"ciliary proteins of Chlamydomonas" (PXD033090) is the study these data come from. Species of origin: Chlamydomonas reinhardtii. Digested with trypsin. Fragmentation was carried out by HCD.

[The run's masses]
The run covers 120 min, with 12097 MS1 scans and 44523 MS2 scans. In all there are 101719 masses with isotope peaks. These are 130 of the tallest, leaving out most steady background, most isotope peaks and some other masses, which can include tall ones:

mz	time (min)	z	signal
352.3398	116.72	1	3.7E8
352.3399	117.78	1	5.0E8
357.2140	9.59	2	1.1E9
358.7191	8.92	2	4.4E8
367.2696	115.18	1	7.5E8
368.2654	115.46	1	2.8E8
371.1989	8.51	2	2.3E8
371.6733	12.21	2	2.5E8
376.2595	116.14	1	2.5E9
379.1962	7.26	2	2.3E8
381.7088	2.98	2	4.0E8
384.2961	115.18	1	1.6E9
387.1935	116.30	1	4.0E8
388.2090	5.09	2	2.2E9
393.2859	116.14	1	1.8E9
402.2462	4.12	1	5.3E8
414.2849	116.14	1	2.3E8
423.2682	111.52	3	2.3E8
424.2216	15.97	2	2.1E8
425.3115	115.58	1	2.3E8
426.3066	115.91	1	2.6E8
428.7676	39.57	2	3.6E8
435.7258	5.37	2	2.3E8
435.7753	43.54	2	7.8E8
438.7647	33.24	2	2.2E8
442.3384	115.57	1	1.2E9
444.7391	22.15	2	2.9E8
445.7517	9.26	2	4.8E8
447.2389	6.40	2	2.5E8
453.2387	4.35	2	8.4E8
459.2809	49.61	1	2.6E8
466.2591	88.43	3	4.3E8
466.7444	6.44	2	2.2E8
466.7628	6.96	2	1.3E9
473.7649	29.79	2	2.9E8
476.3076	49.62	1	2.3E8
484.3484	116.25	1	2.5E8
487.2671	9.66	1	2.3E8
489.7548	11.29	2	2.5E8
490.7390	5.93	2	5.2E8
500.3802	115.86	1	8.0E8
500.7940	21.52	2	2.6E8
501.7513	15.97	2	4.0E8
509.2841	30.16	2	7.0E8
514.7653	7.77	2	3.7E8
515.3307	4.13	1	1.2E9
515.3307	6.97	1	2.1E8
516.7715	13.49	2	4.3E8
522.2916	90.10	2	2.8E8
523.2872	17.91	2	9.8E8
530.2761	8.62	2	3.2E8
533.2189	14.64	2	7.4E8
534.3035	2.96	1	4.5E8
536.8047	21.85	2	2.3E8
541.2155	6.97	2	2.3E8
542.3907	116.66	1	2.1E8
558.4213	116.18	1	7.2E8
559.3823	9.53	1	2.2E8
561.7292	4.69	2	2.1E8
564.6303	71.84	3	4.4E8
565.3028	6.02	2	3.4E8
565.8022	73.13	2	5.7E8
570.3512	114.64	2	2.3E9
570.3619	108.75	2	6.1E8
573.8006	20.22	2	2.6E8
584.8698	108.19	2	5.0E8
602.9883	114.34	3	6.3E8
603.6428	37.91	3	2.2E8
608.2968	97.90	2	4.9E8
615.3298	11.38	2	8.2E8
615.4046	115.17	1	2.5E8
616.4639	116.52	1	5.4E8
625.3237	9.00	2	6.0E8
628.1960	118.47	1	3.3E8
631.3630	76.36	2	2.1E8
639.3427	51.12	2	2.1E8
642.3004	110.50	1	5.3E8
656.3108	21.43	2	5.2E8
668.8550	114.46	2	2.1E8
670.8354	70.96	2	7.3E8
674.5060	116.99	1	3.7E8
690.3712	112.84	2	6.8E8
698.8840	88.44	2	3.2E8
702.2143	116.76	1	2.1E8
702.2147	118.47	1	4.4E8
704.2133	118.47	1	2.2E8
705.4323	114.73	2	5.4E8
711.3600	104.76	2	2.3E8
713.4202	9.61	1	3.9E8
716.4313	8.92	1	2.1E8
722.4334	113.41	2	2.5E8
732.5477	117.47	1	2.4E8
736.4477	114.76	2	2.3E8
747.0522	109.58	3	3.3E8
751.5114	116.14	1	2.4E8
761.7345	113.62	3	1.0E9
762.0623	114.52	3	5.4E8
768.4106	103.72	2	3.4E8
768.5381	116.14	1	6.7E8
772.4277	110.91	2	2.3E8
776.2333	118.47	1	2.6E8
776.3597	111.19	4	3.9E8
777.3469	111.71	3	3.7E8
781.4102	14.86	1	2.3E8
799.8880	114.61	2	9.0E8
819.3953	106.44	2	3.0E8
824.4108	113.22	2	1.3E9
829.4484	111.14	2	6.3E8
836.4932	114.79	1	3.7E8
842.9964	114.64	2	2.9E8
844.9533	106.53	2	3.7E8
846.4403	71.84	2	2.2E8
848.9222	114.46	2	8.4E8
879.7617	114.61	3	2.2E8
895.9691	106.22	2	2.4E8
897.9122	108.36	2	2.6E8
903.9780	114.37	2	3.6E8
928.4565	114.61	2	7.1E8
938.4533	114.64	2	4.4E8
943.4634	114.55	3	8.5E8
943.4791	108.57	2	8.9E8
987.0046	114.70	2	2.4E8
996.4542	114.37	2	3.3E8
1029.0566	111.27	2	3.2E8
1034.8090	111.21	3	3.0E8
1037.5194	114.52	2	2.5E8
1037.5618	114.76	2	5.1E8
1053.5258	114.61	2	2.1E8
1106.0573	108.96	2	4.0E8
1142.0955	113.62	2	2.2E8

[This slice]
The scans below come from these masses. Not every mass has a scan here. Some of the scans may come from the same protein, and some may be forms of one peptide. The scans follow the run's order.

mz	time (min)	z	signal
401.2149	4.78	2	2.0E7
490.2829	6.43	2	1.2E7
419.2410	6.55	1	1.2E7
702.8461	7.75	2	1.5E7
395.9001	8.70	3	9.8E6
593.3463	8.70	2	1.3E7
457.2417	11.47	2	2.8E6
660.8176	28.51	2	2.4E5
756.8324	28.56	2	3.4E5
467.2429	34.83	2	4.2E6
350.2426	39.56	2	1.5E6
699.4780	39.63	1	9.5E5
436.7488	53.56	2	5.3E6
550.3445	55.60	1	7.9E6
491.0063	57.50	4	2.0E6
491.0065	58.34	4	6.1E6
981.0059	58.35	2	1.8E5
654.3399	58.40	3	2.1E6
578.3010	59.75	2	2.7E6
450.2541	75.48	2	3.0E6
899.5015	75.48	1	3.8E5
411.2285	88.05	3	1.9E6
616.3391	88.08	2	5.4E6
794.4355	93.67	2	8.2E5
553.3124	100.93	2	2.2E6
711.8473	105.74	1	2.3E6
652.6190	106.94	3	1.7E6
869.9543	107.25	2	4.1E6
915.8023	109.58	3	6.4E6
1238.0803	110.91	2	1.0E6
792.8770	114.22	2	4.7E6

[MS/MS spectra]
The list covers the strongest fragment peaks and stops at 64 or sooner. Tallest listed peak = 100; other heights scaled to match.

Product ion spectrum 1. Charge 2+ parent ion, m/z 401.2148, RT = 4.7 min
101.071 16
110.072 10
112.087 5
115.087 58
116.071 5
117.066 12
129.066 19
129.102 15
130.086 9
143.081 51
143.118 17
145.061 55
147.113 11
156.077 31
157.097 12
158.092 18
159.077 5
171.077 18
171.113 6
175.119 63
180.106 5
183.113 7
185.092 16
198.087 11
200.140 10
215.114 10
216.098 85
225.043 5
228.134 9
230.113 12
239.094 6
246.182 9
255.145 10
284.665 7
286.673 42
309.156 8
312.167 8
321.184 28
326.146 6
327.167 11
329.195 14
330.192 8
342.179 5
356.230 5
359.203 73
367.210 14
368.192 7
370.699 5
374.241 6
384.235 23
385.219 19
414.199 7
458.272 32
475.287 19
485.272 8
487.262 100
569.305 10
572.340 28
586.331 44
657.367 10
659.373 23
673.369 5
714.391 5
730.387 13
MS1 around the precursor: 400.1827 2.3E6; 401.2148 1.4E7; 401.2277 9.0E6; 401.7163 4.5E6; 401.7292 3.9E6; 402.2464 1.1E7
Peptide: SGAVSAGPR
Probability: 99%
Fragment annotation:
m/z 175.119: y1
m/z 329.195: y3
m/z 487.262: y5
m/z 586.331: y6
m/z 657.367: y7
m/z 714.391: y8
m/z 145.061: b2
m/z 216.098: b3
m/z 158.092: y1-NH3
m/z 255.145: y2-NH3
m/z 312.167: y3-NH3
m/z 569.305: y6-NH3
m/z 284.665: y6-H2O^2+
m/z 198.087: b3-H2O
m/z 117.066: a2
m/z 228.134: int GAV
m/z 112.087: imm(R-NH3)

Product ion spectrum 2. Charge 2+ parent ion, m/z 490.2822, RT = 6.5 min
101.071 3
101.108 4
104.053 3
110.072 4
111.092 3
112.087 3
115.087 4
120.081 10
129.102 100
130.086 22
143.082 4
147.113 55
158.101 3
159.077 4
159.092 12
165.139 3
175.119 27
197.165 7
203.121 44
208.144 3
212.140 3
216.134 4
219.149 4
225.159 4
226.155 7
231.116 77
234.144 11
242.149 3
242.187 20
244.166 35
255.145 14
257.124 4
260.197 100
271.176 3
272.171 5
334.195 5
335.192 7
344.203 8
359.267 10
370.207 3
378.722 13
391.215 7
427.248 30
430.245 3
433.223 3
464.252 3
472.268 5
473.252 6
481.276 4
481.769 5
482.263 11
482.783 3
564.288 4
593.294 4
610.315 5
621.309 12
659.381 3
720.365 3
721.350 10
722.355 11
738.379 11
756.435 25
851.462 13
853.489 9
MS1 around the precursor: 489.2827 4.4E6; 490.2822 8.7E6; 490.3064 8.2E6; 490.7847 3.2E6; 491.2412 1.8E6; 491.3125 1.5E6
Peptide: KLQQFTSK
Probability: 99%
Fragment annotation:
m/z 147.113: y1
m/z 234.144: y2
m/z 335.192: y3
m/z 482.263: y4
m/z 610.315: y5
m/z 738.379: y6
m/z 851.462: y7
m/z 242.187: b2
m/z 129.102: y1-H2O
m/z 130.086: y1-NH3
m/z 216.134: y2-H2O
m/z 464.252: y4-H2O
m/z 593.294: y5-NH3
m/z 720.365: y6-H2O
m/z 721.350: y6-NH3
m/z 225.159: b2-NH3
m/z 101.108: a1
m/z 481.276: precursor-H2O^2+
m/z 481.769: precursor-NH3^2+
m/z 370.207: int LQQ
m/z 101.071: imm(Q)
m/z 120.081: imm(F)

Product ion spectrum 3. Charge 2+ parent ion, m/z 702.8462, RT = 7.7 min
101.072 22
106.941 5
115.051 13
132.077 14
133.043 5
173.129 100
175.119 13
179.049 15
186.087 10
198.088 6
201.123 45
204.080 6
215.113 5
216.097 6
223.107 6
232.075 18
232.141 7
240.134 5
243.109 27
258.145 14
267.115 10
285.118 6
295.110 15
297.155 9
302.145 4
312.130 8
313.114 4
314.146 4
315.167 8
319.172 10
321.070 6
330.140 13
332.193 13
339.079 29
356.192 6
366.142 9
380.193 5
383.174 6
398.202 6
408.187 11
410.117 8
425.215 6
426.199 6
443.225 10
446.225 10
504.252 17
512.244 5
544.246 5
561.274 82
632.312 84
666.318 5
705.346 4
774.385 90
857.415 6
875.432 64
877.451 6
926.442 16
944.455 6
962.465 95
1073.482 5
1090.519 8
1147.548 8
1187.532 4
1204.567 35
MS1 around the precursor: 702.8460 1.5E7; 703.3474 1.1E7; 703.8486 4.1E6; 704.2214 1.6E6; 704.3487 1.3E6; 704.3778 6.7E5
Peptide: SLGGQSTAAAGGGASGR
Probability: 99%
Fragment annotation:
m/z 175.119: y1
m/z 232.141: y2
m/z 319.172: y3
m/z 504.252: y6
m/z 561.274: y7
m/z 632.312: y8
m/z 774.385: y10
m/z 875.432: y11
m/z 962.465: y12
m/z 1090.519: y13
m/z 1147.548: y14
m/z 1204.567: y15
m/z 201.123: b2
m/z 258.145: b3
m/z 315.167: b4
m/z 443.225: b5
m/z 215.113: y2-NH3
m/z 302.145: y3-NH3
m/z 544.246: y7-NH3
m/z 857.415: y11-H2O
m/z 944.455: y12-H2O
m/z 1187.532: y15-NH3
m/z 240.134: b3-H2O
m/z 297.155: b4-H2O
m/z 425.215: b5-H2O
m/z 426.199: b5-NH3
m/z 512.244: b6-H2O
m/z 173.129: a2
m/z 115.051: int GG
m/z 186.087: int GQ
m/z 198.088: int QS-H2O
m/z 216.097: int QS
m/z 243.109: int GGQ
m/z 330.140: int GGQS
m/z 356.192: int LGGQ
m/z 101.072: imm(Q)

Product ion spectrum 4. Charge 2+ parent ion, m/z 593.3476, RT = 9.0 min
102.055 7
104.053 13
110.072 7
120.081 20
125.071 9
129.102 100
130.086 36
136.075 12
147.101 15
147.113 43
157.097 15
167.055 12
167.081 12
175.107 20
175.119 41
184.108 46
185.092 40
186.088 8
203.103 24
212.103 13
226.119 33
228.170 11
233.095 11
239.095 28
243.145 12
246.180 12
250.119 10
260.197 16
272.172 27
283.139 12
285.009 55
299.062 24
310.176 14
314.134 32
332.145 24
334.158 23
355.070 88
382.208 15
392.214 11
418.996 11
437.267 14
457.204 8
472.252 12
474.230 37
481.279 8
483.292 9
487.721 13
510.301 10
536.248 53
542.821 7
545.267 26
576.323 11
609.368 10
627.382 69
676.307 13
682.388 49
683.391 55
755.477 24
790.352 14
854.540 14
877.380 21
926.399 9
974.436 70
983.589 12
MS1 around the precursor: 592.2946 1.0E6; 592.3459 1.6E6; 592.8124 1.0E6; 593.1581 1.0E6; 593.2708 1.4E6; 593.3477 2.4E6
Peptide: TTEVKPGQVVK
Probability: 99%
Fragment annotation:
m/z 147.113: y1
m/z 246.180: y2
m/z 627.382: y6
m/z 755.477: y7
m/z 854.540: y8
m/z 983.589: y9
m/z 542.821: y10^2+
m/z 203.103: b2
m/z 332.145: b3
m/z 129.102: y1-H2O
m/z 130.086: y1-NH3
m/z 228.170: y2-H2O
m/z 483.292: y9-H2O^2+
m/z 185.092: b2-H2O
m/z 314.134: b3-H2O
m/z 175.107: a2
m/z 283.139: int PGQ
m/z 382.208: int PGQV
m/z 481.279: int PGQVV
m/z 102.055: imm(E)

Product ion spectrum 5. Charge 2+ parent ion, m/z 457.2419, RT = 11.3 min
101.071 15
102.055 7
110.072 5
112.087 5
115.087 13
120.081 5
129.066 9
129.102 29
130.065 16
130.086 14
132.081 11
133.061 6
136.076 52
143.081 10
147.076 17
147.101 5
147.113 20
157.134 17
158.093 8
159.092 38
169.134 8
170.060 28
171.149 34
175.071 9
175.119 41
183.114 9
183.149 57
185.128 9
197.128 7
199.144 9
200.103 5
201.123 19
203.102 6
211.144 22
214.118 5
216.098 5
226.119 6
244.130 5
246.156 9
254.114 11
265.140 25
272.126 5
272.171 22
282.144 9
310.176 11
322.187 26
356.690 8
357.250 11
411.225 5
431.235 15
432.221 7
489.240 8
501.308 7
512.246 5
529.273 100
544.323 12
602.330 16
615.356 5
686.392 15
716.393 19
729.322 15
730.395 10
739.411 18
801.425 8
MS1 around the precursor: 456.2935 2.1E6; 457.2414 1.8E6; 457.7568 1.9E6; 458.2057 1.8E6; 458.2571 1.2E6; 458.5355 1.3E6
Peptide: SSPLPGAER
Probability: 98%
Fragment annotation:
m/z 175.119: y1
m/z 432.221: y4
m/z 529.273: y5
m/z 265.140: y5^2+
m/z 739.411: y7
m/z 175.071: b2
m/z 272.126: b3
m/z 158.093: y1-NH3
m/z 512.246: y5-NH3
m/z 254.114: b3-H2O
m/z 147.076: a2
m/z 244.130: a3
m/z 226.119: int PGA
m/z 102.055: imm(E)
m/z 112.087: imm(R-NH3)

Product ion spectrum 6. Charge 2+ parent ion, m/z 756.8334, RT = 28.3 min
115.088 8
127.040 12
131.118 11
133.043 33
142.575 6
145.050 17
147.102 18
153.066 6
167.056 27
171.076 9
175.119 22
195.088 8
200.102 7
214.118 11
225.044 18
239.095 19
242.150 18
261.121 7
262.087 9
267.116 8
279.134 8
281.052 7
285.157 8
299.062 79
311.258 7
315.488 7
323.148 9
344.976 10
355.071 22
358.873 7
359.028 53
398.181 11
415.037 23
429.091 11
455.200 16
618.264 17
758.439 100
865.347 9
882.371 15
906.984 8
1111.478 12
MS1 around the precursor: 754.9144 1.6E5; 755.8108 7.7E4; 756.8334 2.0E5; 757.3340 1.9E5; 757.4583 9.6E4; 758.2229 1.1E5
Peptide: AGLC(cam)TQTYYGHQN
Probability: 90%
Fragment annotation:
m/z 261.121: y2
m/z 398.181: y3
m/z 455.200: y4
m/z 618.264: y5
m/z 882.371: y7
m/z 1111.478: y9
m/z 242.150: b3
m/z 865.347: y7-NH3
m/z 133.043: imm(C(cam))

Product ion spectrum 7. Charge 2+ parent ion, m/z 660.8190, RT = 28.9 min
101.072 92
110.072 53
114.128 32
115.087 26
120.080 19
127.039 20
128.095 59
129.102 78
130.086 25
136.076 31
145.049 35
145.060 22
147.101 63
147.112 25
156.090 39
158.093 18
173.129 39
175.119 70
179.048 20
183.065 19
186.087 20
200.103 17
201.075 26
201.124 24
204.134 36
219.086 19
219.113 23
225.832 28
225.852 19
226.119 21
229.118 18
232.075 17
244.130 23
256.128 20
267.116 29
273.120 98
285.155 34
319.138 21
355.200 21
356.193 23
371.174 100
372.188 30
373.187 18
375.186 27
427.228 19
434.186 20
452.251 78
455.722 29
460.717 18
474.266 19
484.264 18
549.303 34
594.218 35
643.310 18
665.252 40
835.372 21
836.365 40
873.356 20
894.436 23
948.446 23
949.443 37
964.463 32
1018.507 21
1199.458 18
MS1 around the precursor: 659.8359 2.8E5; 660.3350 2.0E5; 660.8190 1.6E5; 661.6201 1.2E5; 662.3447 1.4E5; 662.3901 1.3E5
Peptide: SGQVLAVAC(cam)DDGK with an M+1 precursor
Probability: 99%
Fragment annotation:
m/z 147.112: y1
m/z 204.134: y2
m/z 434.186: y4
m/z 594.218: y5
m/z 665.252: y6
m/z 835.372: y8
m/z 948.446: y9
m/z 145.060: b2
m/z 273.120: b3
m/z 372.188: b4
m/z 129.102: y1-H2O
m/z 130.086: y1-NH3
m/z 101.072: imm(Q)
m/z 949.443: y9 isotope

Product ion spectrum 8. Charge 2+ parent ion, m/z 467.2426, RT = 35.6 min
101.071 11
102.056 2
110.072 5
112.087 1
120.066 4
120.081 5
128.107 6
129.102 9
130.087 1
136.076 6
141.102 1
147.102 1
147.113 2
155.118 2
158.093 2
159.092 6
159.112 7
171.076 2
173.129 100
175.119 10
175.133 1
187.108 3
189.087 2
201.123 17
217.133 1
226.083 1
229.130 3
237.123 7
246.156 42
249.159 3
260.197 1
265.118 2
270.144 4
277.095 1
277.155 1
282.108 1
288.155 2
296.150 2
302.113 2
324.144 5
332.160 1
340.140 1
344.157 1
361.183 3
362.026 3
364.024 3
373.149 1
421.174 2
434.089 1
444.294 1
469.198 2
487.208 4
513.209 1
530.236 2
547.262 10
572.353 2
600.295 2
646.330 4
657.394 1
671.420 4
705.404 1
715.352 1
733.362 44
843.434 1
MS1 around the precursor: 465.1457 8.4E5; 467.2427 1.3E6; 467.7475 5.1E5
Peptide: TVSVWDAR
Probability: 99%
Fragment annotation:
m/z 175.119: y1
m/z 246.156: y2
m/z 361.183: y3
m/z 547.262: y4
m/z 646.330: y5
m/z 733.362: y6
m/z 201.123: b2
m/z 288.155: b3
m/z 158.093: y1-NH3
m/z 229.130: y2-NH3
m/z 344.157: y3-NH3
m/z 530.236: y4-NH3
m/z 715.352: y6-H2O
m/z 270.144: b3-H2O
m/z 173.129: a2
m/z 159.112: int VS-CO
m/z 187.108: int VS
m/z 302.113: int WD
m/z 373.149: int WDA
m/z 112.087: imm(R-NH3)
m/z 159.092: imm(W)

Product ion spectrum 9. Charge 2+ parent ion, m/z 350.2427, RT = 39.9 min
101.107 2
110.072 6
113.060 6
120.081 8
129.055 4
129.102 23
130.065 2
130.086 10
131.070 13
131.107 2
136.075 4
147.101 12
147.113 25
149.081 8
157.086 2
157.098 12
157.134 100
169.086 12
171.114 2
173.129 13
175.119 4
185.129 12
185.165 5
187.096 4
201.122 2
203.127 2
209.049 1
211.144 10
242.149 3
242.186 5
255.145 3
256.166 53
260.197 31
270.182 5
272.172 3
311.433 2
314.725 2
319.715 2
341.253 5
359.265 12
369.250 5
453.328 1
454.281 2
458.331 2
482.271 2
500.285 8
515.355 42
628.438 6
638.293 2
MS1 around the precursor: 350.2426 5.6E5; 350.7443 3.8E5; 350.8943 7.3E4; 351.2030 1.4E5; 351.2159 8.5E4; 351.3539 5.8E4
Peptide: ALGVVLK
Probability: 90%
Fragment annotation:
m/z 147.113: y1
m/z 260.197: y2
m/z 359.265: y3
m/z 458.331: y4
m/z 515.355: y5
m/z 628.438: y6
m/z 314.725: y6^2+
m/z 185.129: b2
m/z 242.149: b3
m/z 129.102: y1-H2O
m/z 130.086: y1-NH3
m/z 242.186: y2-H2O
m/z 341.253: y3-H2O
m/z 157.134: a2
m/z 157.098: int GV
m/z 171.114: int LG
m/z 256.166: int GVV
m/z 270.182: int LGV
m/z 369.250: int LGVV
m/z 101.107: imm(K)

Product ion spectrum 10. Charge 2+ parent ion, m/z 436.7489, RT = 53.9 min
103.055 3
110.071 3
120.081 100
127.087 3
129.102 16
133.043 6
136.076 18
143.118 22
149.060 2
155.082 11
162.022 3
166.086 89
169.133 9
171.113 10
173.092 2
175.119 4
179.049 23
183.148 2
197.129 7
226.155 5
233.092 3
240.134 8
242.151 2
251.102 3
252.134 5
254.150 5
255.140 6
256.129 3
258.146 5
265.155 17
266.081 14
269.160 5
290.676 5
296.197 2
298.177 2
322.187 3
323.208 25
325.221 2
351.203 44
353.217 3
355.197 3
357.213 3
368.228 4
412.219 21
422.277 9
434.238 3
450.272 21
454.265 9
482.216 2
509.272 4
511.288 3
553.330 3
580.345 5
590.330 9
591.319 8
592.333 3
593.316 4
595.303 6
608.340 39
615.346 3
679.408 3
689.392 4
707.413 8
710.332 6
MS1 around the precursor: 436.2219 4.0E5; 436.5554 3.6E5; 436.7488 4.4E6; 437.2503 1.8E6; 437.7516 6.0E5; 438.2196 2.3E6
Peptide: unidentified

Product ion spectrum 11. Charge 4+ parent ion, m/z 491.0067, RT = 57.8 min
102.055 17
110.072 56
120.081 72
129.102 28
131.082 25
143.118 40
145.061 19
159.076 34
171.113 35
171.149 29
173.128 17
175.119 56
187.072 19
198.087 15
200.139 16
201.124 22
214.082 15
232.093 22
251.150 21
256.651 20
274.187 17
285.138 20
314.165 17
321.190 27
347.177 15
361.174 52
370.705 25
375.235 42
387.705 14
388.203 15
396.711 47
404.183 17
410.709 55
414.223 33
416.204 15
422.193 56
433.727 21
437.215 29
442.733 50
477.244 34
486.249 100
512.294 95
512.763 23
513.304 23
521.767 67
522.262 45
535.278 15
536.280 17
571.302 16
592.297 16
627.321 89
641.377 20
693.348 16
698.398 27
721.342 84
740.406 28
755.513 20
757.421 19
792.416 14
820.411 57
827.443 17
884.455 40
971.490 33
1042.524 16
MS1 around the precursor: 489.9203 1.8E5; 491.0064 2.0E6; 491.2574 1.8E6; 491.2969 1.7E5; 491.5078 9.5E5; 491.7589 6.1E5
Peptide: FHHLGEVVASGSLDHTVR
Probability: 99%
Fragment annotation:
m/z 175.119: y1
m/z 274.187: y2
m/z 375.235: y3
m/z 512.294: y4
m/z 256.651: y4^2+
m/z 627.321: y5
m/z 314.165: y5^2+
m/z 740.406: y6
m/z 370.705: y6^2+
m/z 827.443: y7
m/z 414.223: y7^2+
m/z 884.455: y8
m/z 442.733: y8^2+
m/z 971.490: y9
m/z 486.249: y9^2+
m/z 1042.524: y10
m/z 521.767: y10^2+
m/z 571.302: y11^2+
m/z 285.138: b2
m/z 422.193: b3
m/z 535.278: b4
m/z 592.297: b5
m/z 721.342: b6
m/z 361.174: b6^2+
m/z 820.411: b7
m/z 410.709: b7^2+
m/z 433.727: y8-H2O^2+
m/z 477.244: y9-H2O^2+
m/z 512.763: y10-H2O^2+
m/z 404.183: b3-H2O
m/z 693.348: a6
m/z 792.416: a7
m/z 131.082: int AS-CO
m/z 143.118: int LG-CO
m/z 145.061: int SG
m/z 159.076: int AS
m/z 171.113: int LG
m/z 173.128: int SL-CO
m/z 187.072: int GE
m/z 201.124: int SL
m/z 214.082: int SGS-H2O
m/z 232.093: int SGS
m/z 251.150: int HL
m/z 437.215: int HLGE
m/z 102.055: imm(E)
m/z 110.072: imm(H)
m/z 120.081: imm(F)

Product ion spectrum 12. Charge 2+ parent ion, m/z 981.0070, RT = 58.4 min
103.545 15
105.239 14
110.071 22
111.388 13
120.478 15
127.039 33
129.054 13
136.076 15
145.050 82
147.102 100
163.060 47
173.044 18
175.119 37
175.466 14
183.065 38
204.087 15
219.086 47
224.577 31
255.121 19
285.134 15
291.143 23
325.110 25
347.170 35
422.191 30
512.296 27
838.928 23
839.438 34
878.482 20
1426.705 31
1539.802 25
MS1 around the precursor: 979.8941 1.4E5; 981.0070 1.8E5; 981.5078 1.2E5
The same neutral mass as scan 11, in a different charge state. The peaks in common include that scan's b2, b3, y1 and y4.
Peptide: FHHLGEVVASGSLDHTVR
Probability: 90%
Fragment annotation:
m/z 175.119: y1
m/z 512.296: y4
m/z 1426.705: y14
m/z 1539.802: y15
m/z 838.928: y16^2+
m/z 285.134: b2
m/z 422.191: b3
m/z 110.071: imm(H)

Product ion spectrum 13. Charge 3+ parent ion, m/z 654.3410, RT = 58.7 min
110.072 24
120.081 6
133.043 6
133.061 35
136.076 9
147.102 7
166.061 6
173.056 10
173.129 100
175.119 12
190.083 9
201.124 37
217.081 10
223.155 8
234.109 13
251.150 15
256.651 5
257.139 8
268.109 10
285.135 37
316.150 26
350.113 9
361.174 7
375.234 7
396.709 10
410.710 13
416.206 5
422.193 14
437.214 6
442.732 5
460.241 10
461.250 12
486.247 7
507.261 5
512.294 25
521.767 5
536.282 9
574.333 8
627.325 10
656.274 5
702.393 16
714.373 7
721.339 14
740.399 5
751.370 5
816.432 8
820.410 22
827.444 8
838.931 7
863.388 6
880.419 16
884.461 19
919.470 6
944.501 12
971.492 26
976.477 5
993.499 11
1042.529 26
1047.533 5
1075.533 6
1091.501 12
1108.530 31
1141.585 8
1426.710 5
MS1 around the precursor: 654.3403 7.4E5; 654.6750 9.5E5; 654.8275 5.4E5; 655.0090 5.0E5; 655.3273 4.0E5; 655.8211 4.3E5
The same neutral mass as scan 12, in a different charge state and at about the same time. The peaks in common include scan 12's b2, b3, y1, y4, y14 and y16^2+.
Peptide: FHHLGEVVASGSLDHTVR
Probability: 99%
Fragment annotation:
m/z 175.119: y1
m/z 375.234: y3
m/z 512.294: y4
m/z 256.651: y4^2+
m/z 627.325: y5
m/z 740.399: y6
m/z 827.444: y7
m/z 884.461: y8
m/z 442.732: y8^2+
m/z 971.492: y9
m/z 486.247: y9^2+
m/z 1042.529: y10
m/z 521.767: y10^2+
m/z 1141.585: y11
m/z 1426.710: y14
m/z 838.931: y16^2+
m/z 285.135: b2
m/z 422.193: b3
m/z 721.339: b6
m/z 361.174: b6^2+
m/z 820.410: b7
m/z 410.710: b7^2+
m/z 919.470: b8
m/z 460.241: b8^2+
m/z 257.139: a2
m/z 316.150: int SLD
m/z 437.214: int HLGE
m/z 110.072: imm(H)
m/z 120.081: imm(F)

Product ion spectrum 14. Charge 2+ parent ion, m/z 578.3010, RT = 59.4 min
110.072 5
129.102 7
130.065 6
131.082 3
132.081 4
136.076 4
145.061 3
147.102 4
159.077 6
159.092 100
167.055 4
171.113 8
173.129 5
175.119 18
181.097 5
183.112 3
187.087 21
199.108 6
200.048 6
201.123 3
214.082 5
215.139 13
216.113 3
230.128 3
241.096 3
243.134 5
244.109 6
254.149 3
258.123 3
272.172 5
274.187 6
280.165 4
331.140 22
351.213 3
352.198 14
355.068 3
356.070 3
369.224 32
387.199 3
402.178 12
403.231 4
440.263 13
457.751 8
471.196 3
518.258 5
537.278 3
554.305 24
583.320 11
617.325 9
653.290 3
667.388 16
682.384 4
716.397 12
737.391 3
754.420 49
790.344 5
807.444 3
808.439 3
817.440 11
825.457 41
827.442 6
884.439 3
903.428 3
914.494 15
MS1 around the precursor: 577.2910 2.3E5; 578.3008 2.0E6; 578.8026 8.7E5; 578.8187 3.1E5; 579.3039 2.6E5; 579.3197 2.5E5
Peptide: SGWASLNAPPR
Probability: 99%
Fragment annotation:
m/z 175.119: y1
m/z 272.172: y2
m/z 369.224: y3
m/z 440.263: y4
m/z 554.305: y5
m/z 667.388: y6
m/z 754.420: y7
m/z 825.457: y8
m/z 145.061: b2
m/z 331.140: b3
m/z 402.178: b4
m/z 351.213: y3-H2O
m/z 352.198: y3-NH3
m/z 537.278: y5-NH3
m/z 737.391: y7-NH3
m/z 807.444: y8-H2O
m/z 471.196: b5-H2O
m/z 131.082: int AS-CO
m/z 159.077: int AS
m/z 173.129: int SL-CO
m/z 183.112: int SL-H2O
m/z 201.123: int SL
m/z 216.113: int GW-CO
m/z 230.128: int WA-CO
m/z 244.109: int GW
m/z 258.123: int WA
m/z 159.092: imm(W)

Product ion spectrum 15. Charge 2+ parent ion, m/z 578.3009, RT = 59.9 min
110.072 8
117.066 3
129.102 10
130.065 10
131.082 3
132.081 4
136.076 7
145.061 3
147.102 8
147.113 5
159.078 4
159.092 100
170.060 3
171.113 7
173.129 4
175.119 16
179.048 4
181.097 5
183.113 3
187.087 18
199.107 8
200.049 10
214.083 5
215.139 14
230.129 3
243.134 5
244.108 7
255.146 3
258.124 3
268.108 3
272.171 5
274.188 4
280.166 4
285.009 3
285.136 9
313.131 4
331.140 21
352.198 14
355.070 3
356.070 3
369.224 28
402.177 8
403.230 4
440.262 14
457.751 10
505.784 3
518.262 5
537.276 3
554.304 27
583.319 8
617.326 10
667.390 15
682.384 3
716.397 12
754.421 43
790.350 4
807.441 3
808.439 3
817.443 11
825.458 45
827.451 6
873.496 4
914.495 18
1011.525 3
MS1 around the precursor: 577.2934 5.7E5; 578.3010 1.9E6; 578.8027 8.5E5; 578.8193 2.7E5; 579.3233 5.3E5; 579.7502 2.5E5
The same precursor as scan 14. The peaks in common include scan 14's y1, y2, y3, y4, y5, y6, y7 and y8.
Peptide: SGWASLNAPPR
Probability: 99%
Fragment annotation:
m/z 175.119: y1
m/z 272.171: y2
m/z 369.224: y3
m/z 440.262: y4
m/z 554.304: y5
m/z 667.390: y6
m/z 754.421: y7
m/z 825.458: y8
m/z 145.061: b2
m/z 331.140: b3
m/z 402.177: b4
m/z 255.146: y2-NH3
m/z 352.198: y3-NH3
m/z 537.276: y5-NH3
m/z 807.441: y8-H2O
m/z 808.439: y8-NH3
m/z 313.131: b3-H2O
m/z 117.066: a2
m/z 131.082: int AS-CO
m/z 159.078: int AS
m/z 230.129: int WA-CO
m/z 244.108: int GW
m/z 258.124: int WA
m/z 159.092: imm(W)

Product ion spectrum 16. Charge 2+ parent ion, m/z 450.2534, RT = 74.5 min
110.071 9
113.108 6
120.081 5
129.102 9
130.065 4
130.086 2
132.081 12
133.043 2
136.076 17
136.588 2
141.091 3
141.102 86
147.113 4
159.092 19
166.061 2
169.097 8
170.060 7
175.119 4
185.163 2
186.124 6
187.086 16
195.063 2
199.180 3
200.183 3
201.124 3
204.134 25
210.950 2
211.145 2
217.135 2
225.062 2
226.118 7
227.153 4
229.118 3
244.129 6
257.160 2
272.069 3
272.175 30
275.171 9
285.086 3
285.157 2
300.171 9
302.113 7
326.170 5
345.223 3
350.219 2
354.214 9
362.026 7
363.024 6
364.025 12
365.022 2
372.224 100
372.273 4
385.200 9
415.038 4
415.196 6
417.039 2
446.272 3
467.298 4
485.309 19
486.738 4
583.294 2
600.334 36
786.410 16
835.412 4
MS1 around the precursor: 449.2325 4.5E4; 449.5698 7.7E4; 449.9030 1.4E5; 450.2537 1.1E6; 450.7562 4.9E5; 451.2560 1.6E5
Peptide: LWDLPAGK
Probability: 99%
Fragment annotation:
m/z 147.113: y1
m/z 204.134: y2
m/z 275.171: y3
m/z 372.224: y4
m/z 485.309: y5
m/z 600.334: y6
m/z 786.410: y7
m/z 300.171: b2
m/z 415.196: b3
m/z 129.102: y1-H2O
m/z 130.086: y1-NH3
m/z 186.124: y2-H2O
m/z 257.160: y3-H2O
m/z 354.214: y4-H2O
m/z 385.200: y7-NH3^2+
m/z 272.175: a2
m/z 141.102: int PA-CO
m/z 169.097: int PA
m/z 201.124: int DL-CO
m/z 211.145: int LP
m/z 226.118: int PAG
m/z 229.118: int DL
m/z 302.113: int WD
m/z 326.170: int DLP
m/z 159.092: imm(W)

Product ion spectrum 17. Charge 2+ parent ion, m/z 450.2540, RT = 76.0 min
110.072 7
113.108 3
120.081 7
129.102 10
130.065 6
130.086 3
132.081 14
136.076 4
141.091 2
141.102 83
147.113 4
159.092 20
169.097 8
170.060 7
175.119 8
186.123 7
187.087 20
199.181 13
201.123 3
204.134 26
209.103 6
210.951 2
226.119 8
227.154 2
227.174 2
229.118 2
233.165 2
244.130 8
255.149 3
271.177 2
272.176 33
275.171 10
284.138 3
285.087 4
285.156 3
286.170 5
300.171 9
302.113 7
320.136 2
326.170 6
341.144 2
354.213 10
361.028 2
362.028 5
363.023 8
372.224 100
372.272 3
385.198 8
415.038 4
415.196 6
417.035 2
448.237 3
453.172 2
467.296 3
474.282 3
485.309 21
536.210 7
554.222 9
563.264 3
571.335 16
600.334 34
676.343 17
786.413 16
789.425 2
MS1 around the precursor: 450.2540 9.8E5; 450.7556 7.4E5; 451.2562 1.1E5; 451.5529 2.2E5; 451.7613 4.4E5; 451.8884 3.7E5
The same precursor as scan 16, but 2 min later. Shared peaks include scan 16's b3, y1, y2, y3, y4, y5, y6 and y7.
Peptide: LWDLPAGK
Probability: 99%
Fragment annotation:
m/z 147.113: y1
m/z 204.134: y2
m/z 275.171: y3
m/z 372.224: y4
m/z 485.309: y5
m/z 600.334: y6
m/z 786.413: y7
m/z 300.171: b2
m/z 415.196: b3
m/z 129.102: y1-H2O
m/z 130.086: y1-NH3
m/z 186.123: y2-H2O
m/z 354.213: y4-H2O
m/z 385.198: y7-NH3^2+
m/z 272.176: a2
m/z 141.102: int PA-CO
m/z 169.097: int PA
m/z 201.123: int DL-CO
m/z 226.119: int PAG
m/z 229.118: int DL
m/z 302.113: int WD
m/z 326.170: int DLP
m/z 159.092: imm(W)

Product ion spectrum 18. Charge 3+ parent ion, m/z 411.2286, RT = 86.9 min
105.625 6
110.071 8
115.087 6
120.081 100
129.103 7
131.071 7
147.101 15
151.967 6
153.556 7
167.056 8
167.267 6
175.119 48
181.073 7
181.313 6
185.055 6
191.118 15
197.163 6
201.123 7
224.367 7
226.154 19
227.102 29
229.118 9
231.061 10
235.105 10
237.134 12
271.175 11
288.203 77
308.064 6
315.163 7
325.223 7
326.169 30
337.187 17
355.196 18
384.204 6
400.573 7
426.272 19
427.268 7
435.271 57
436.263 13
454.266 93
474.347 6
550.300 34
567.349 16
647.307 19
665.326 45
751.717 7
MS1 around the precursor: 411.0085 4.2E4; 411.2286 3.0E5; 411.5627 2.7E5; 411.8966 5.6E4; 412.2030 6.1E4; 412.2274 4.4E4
Peptide: KPEVIDDFLR
Probability: 99%
Fragment annotation:
m/z 175.119: y1
m/z 288.203: y2
m/z 435.271: y3
m/z 550.300: y4
m/z 665.326: y5
m/z 226.154: b2
m/z 355.196: b3
m/z 454.266: b4
m/z 567.349: b5
m/z 271.175: y2-NH3
m/z 647.307: y5-H2O
m/z 337.187: b3-H2O
m/z 426.272: a4
m/z 201.123: int EV-CO
m/z 227.102: int PE
m/z 229.118: int EV
m/z 231.061: int DD
m/z 326.169: int PEV
m/z 120.081: imm(F)

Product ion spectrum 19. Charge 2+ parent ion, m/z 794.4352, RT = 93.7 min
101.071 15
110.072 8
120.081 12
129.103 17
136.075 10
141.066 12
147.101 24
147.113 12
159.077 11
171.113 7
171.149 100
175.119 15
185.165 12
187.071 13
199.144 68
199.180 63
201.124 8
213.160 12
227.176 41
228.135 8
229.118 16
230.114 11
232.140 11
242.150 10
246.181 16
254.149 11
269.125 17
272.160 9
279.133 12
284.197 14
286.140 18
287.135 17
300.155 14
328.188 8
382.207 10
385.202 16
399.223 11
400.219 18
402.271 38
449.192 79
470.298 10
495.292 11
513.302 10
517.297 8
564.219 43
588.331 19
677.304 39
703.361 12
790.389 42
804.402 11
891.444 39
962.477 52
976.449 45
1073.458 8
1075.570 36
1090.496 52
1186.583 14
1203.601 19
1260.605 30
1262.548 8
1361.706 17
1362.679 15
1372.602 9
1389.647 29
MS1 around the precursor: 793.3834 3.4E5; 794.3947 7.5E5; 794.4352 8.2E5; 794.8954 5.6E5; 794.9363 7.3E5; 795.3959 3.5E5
Peptide: ILGTQLASTDADGVVK
Probability: 99%
Fragment annotation:
m/z 147.113: y1
m/z 246.181: y2
m/z 402.271: y4
m/z 517.297: y5
m/z 588.331: y6
m/z 703.361: y7
m/z 804.402: y8
m/z 891.444: y9
m/z 962.477: y10
m/z 1075.570: y11
m/z 1203.601: y12
m/z 1361.706: y14
m/z 227.176: b2
m/z 284.197: b3
m/z 513.302: b5
m/z 1186.583: b12
m/z 129.103: y1-H2O
m/z 495.292: b5-H2O
m/z 199.180: a2
m/z 254.149: int LGT-H2O
m/z 269.125: int GTQ-H2O
m/z 272.160: int LGT
m/z 287.135: int GTQ
m/z 400.219: int LGTQ
m/z 101.071: imm(Q)

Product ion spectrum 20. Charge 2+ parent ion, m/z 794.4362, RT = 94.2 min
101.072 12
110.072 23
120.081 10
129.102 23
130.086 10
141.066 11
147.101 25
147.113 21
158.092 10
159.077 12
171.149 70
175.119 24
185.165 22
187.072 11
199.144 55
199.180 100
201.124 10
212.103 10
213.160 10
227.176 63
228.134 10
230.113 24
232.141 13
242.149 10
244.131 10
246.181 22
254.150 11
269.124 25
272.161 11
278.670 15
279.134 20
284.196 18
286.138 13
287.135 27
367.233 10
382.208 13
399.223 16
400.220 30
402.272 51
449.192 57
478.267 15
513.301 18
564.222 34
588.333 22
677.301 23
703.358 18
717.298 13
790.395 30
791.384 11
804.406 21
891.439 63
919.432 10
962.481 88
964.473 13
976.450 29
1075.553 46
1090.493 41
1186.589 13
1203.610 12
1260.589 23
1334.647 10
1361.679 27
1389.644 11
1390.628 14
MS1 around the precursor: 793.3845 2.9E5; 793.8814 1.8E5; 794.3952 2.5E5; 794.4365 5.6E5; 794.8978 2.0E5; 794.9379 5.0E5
Same precursor as scan 19. Recurring here: that scan's y6, y7, y8, y9, y10, y11, y12 and y14.
Peptide: ILGTQLASTDADGVVK
Probability: 99%
Fragment annotation:
m/z 147.113: y1
m/z 246.181: y2
m/z 402.272: y4
m/z 588.333: y6
m/z 703.358: y7
m/z 804.406: y8
m/z 891.439: y9
m/z 962.481: y10
m/z 1075.553: y11
m/z 1203.610: y12
m/z 1361.679: y14
m/z 227.176: b2
m/z 284.196: b3
m/z 513.301: b5
m/z 1186.589: b12
m/z 129.102: y1-H2O
m/z 130.086: y1-NH3
m/z 367.233: b4-H2O
m/z 199.180: a2
m/z 141.066: int GT-H2O
m/z 159.077: int GT
m/z 171.149: int VV-CO
m/z 187.072: int DA
m/z 199.144: int VV
m/z 212.103: int TQ-H2O
m/z 230.113: int TQ
m/z 242.149: int QL
m/z 254.150: int LGT-H2O
m/z 269.124: int GTQ-H2O
m/z 272.161: int LGT
m/z 287.135: int GTQ
m/z 400.220: int LGTQ
m/z 101.072: imm(Q)

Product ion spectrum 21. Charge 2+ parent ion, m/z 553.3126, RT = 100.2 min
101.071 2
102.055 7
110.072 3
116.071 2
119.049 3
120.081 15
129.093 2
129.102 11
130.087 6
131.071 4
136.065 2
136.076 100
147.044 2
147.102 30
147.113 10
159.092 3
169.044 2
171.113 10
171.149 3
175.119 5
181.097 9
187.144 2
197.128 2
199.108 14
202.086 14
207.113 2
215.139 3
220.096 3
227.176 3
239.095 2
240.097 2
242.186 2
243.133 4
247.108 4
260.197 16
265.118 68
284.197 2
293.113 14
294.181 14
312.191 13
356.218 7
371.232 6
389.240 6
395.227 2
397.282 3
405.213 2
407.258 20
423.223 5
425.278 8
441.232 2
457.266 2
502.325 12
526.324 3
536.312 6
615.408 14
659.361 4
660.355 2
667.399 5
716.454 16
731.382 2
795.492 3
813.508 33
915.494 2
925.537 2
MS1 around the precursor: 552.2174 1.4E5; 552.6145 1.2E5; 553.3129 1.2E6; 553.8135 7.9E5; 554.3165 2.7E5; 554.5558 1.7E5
Peptide: YEPTILELK
Probability: 99%
Fragment annotation:
m/z 147.113: y1
m/z 260.197: y2
m/z 389.240: y3
m/z 502.325: y4
m/z 615.408: y5
m/z 716.454: y6
m/z 813.508: y7
m/z 407.258: y7^2+
m/z 293.113: b2
m/z 129.102: y1-H2O
m/z 130.087: y1-NH3
m/z 242.186: y2-H2O
m/z 371.232: y3-H2O
m/z 795.492: y7-H2O
m/z 265.118: a2
m/z 171.113: int PT-CO
m/z 181.097: int PT-H2O
m/z 187.144: int TI-CO
m/z 197.128: int TI-H2O
m/z 199.108: int PT
m/z 215.139: int TI
m/z 227.176: int IL
m/z 243.133: int LE
m/z 294.181: int PTI-H2O
m/z 312.191: int PTI
m/z 356.218: int ILE
m/z 425.278: int PTIL
m/z 441.232: int EPTI
m/z 457.266: int TILE
m/z 667.399: int PTILEL
m/z 102.055: imm(E)
m/z 136.076: imm(Y)

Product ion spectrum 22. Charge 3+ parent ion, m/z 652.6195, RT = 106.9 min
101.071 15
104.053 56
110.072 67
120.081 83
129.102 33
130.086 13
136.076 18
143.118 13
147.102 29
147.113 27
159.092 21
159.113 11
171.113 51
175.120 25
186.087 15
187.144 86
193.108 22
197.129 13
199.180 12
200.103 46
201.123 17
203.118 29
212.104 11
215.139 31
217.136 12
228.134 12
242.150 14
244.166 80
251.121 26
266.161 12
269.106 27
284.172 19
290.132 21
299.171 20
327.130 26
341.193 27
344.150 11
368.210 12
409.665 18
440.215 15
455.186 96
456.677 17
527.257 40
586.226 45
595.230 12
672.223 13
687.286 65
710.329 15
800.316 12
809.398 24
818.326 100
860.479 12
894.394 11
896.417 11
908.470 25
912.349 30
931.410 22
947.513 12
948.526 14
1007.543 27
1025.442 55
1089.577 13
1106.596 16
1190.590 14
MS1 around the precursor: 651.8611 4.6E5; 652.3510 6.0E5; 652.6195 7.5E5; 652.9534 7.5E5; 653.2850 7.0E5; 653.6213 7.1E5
Peptide: MWHMPGGDLIMC(cam)GEGHK
Probability: 99%
Fragment annotation:
m/z 147.113: y1
m/z 284.172: y2
m/z 341.193: y3
m/z 527.257: y5
m/z 687.286: y6
m/z 344.150: y6^2+
m/z 818.326: y7
m/z 409.665: y7^2+
m/z 931.410: y8
m/z 455.186: b3
m/z 586.226: b4
m/z 912.349: b8
m/z 456.677: b8^2+
m/z 1025.442: b9
m/z 129.102: y1-H2O
m/z 130.086: y1-NH3
m/z 266.161: y2-H2O
m/z 800.316: y7-H2O
m/z 290.132: a2
m/z 212.104: int PGG
m/z 269.106: int HM
m/z 327.130: int PGGD
m/z 440.215: int PGGDL
m/z 104.053: imm(M)
m/z 110.072: imm(H)
m/z 159.092: imm(W)

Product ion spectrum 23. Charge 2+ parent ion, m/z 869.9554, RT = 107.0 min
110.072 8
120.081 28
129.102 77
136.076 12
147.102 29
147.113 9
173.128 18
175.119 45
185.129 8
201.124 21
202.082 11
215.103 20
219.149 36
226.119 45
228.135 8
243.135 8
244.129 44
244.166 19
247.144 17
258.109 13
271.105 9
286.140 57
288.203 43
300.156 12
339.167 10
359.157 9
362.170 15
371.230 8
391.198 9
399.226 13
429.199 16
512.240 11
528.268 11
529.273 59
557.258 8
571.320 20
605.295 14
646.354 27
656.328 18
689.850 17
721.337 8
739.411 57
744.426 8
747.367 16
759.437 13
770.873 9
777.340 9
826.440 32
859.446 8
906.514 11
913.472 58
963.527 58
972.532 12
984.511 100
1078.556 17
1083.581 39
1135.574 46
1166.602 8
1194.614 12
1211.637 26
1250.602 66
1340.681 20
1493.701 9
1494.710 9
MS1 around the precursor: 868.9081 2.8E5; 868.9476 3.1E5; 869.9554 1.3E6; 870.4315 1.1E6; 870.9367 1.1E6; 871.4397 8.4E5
Relative to scan 5, this peptide measures about 825.43 Da heavier. The peaks in common include scan 5's y1, y5 and y7.
Peptide: VDALEQVASSPLPGAER
Probability: 99%
Fragment annotation:
m/z 175.119: y1
m/z 529.273: y5
m/z 739.411: y7
m/z 984.511: y10
m/z 1083.581: y11
m/z 1211.637: y12
m/z 1340.681: y13
m/z 215.103: b2
m/z 286.140: b3
m/z 399.226: b4
m/z 528.268: b5
m/z 656.328: b6
m/z 913.472: b9
m/z 1194.614: y12-NH3
m/z 371.230: a4
m/z 226.119: int PGA
m/z 258.109: int GAE
m/z 300.156: int DAL
m/z 429.199: int DALE

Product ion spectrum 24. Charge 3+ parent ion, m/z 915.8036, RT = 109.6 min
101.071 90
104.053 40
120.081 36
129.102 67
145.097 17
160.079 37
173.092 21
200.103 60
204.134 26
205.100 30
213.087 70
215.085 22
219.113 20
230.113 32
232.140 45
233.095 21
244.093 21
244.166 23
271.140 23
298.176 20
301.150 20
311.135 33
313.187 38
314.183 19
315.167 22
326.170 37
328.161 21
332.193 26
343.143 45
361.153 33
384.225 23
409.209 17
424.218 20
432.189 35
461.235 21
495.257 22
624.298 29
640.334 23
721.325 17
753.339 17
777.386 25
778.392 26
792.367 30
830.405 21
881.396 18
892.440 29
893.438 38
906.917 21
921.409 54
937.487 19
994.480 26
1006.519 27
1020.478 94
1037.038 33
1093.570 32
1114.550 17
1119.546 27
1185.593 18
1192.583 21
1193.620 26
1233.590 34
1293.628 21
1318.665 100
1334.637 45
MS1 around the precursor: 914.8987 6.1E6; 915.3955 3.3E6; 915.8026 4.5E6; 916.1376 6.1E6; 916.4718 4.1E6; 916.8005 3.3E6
Peptide: MTQAQLAQAINEKPQVIQEYEQGK
Probability: 99%
Fragment annotation:
m/z 204.134: y2
m/z 332.193: y3
m/z 461.235: y4
m/z 624.298: y5
m/z 753.339: y6
m/z 881.396: y7
m/z 994.480: y8
m/z 1318.665: y11
m/z 937.487: y16^2+
m/z 1037.038: y18^2+
m/z 233.095: b2
m/z 361.153: b3
m/z 432.189: b4
m/z 129.102: y1-H2O
m/z 314.183: y3-H2O
m/z 315.167: y3-NH3
m/z 215.085: b2-H2O
m/z 343.143: b3-H2O
m/z 205.100: a2
m/z 271.140: int AQA
m/z 301.150: int TQA
m/z 313.187: int AQL
m/z 328.161: int QAQ
m/z 384.225: int AQLA
m/z 101.071: imm(Q)
m/z 104.053: imm(M)
Looks chimeric with: TAPDITNVVEAC(cam)TLDGR/2 at m/z 916.45, with b2 173.092, y2 232.140, y6 721.325, y7 792.367, y8 921.409, y9 1020.478, y10 1119.546, y11 1233.590, y12 1334.637

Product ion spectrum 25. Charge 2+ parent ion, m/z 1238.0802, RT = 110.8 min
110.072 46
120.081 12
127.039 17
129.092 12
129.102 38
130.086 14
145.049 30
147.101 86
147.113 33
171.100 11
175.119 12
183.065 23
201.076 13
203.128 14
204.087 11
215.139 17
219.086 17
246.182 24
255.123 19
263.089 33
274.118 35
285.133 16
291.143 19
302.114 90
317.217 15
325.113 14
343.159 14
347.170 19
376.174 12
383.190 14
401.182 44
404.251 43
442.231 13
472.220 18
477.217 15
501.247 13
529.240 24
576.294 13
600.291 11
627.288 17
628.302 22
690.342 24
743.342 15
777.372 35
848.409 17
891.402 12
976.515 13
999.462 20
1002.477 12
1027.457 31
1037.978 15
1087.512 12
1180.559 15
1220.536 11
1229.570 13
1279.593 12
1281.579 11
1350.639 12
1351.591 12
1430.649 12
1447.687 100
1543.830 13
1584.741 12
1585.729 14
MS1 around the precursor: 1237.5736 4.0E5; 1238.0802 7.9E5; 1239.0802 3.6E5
Peptide: DWVAGVDFHPAGTC(cam)LASGGGDSAVK with an M+1 precursor
Probability: 99%
Fragment annotation:
m/z 147.113: y1
m/z 246.182: y2
m/z 317.217: y3
m/z 404.251: y4
m/z 576.294: y6
m/z 690.342: y8
m/z 777.372: y9
m/z 848.409: y10
m/z 1279.593: y14
m/z 1350.639: y15
m/z 1447.687: y16
m/z 1584.741: y17
m/z 302.114: b2
m/z 401.182: b3
m/z 472.220: b4
m/z 529.240: b5
m/z 628.302: b6
m/z 743.342: b7
m/z 1027.457: b9
m/z 129.102: y1-H2O
m/z 130.086: y1-NH3
m/z 1430.649: y16-NH3
m/z 274.118: a2
m/z 501.247: a5
m/z 999.462: a9
m/z 285.133: int FH
m/z 343.159: int AGVD
m/z 110.072: imm(H)
m/z 120.081: imm(F)

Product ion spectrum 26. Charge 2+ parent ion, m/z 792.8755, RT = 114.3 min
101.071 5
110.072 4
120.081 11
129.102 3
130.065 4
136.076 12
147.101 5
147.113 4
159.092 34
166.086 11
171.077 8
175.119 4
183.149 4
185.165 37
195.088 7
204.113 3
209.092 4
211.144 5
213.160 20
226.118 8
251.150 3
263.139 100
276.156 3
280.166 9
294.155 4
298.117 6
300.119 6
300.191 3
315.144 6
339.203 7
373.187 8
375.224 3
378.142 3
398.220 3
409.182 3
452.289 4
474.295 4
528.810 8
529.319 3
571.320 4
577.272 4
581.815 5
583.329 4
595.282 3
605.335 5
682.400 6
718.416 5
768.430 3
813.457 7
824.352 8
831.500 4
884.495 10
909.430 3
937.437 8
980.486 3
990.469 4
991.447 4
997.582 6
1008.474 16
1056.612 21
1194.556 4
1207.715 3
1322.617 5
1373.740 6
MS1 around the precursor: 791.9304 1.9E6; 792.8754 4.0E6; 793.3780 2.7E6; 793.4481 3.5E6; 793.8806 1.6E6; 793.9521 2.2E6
Peptide: GHVDSVNDLAWQPF
Probability: 99%
Fragment annotation:
m/z 166.086: y1
m/z 263.139: y2
m/z 577.272: y4
m/z 990.469: y8
m/z 195.088: b2
m/z 294.155: b3
m/z 409.182: b4
m/z 595.282: b6
m/z 824.352: b8
m/z 937.437: b9
m/z 1008.474: b10
m/z 1194.556: b11
m/z 1322.617: b12
m/z 373.187: y3-H2O
m/z 991.447: b10-NH3
m/z 980.486: a10
m/z 226.118: int QP
m/z 315.144: int WQ
m/z 101.071: imm(Q)
m/z 110.072: imm(H)
m/z 120.081: imm(F)
m/z 159.092: imm(W)

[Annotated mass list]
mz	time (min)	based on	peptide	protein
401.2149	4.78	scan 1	SGAVSAGPR	PF20
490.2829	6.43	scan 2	KLQQFTSK	PF20
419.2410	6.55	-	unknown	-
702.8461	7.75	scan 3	SLGGQSTAAAGGGASGR	PF20
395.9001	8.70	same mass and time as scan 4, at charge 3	TTEVKPGQVVK	PF20
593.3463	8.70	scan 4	TTEVKPGQVVK	PF20
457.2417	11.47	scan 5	SSPLPGAER	PF20
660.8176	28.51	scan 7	SGQVLAVAC(cam)DDGK with an M+1 precursor	PF20
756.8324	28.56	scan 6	AGLC(cam)TQTYYGHQN	PF20
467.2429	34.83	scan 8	TVSVWDAR	PF20
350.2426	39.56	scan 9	ALGVVLK	Uncharacterized protein (A8I3Q0)
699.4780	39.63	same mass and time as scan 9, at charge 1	ALGVVLK	Uncharacterized protein (A8I3Q0)
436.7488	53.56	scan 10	unknown	-
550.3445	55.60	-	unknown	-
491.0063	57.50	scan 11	FHHLGEVVASGSLDHTVR	PF20
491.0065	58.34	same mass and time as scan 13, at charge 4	FHHLGEVVASGSLDHTVR	PF20
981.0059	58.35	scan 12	FHHLGEVVASGSLDHTVR	PF20
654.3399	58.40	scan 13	FHHLGEVVASGSLDHTVR	PF20
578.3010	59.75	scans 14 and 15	SGWASLNAPPR	PF20
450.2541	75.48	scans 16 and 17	LWDLPAGK	PF20
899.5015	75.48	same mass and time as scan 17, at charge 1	LWDLPAGK	PF20
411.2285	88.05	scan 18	KPEVIDDFLR	PF20
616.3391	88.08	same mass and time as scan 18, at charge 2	KPEVIDDFLR	PF20
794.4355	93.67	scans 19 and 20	ILGTQLASTDADGVVK	PF20
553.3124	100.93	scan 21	YEPTILELK	PF20
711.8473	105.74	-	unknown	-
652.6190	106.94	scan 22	MWHMPGGDLIMC(cam)GEGHK	PF20
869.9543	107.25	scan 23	VDALEQVASSPLPGAER	PF20
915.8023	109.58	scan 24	MTQAQLAQAINEKPQVIQEYEQGK	Uncharacterized protein (A8I3Q0)
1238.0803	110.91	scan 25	DWVAGVDFHPAGTC(cam)LASGGGDSAVK with an M+1 precursor	PF20
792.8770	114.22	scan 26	GHVDSVNDLAWQPF	PF20

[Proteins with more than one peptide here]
- Scans 1, 2, 3, 4, 5, 6, 7, 8, 11, 12, 13, 14, 15, 16, 17, 18, 19, 20, 21, 22, 23, 25 and 26: 18 peptides of Flagellar WD repeat-containing protein Pf20 (PF20, P93107). These scans cover residues 43-50, 60-80, 187-195, 219-252, 280-299, 352-393, 418-443, 450-463, 475-495, 504-519 and 547-559 of its 606 residues.
- Scans 9 and 24: 2 peptides of Uncharacterized protein (CHLRE_02g108450v5, A8I3Q0). These scans cover residues 95-118 and 132-138 of its 139 residues.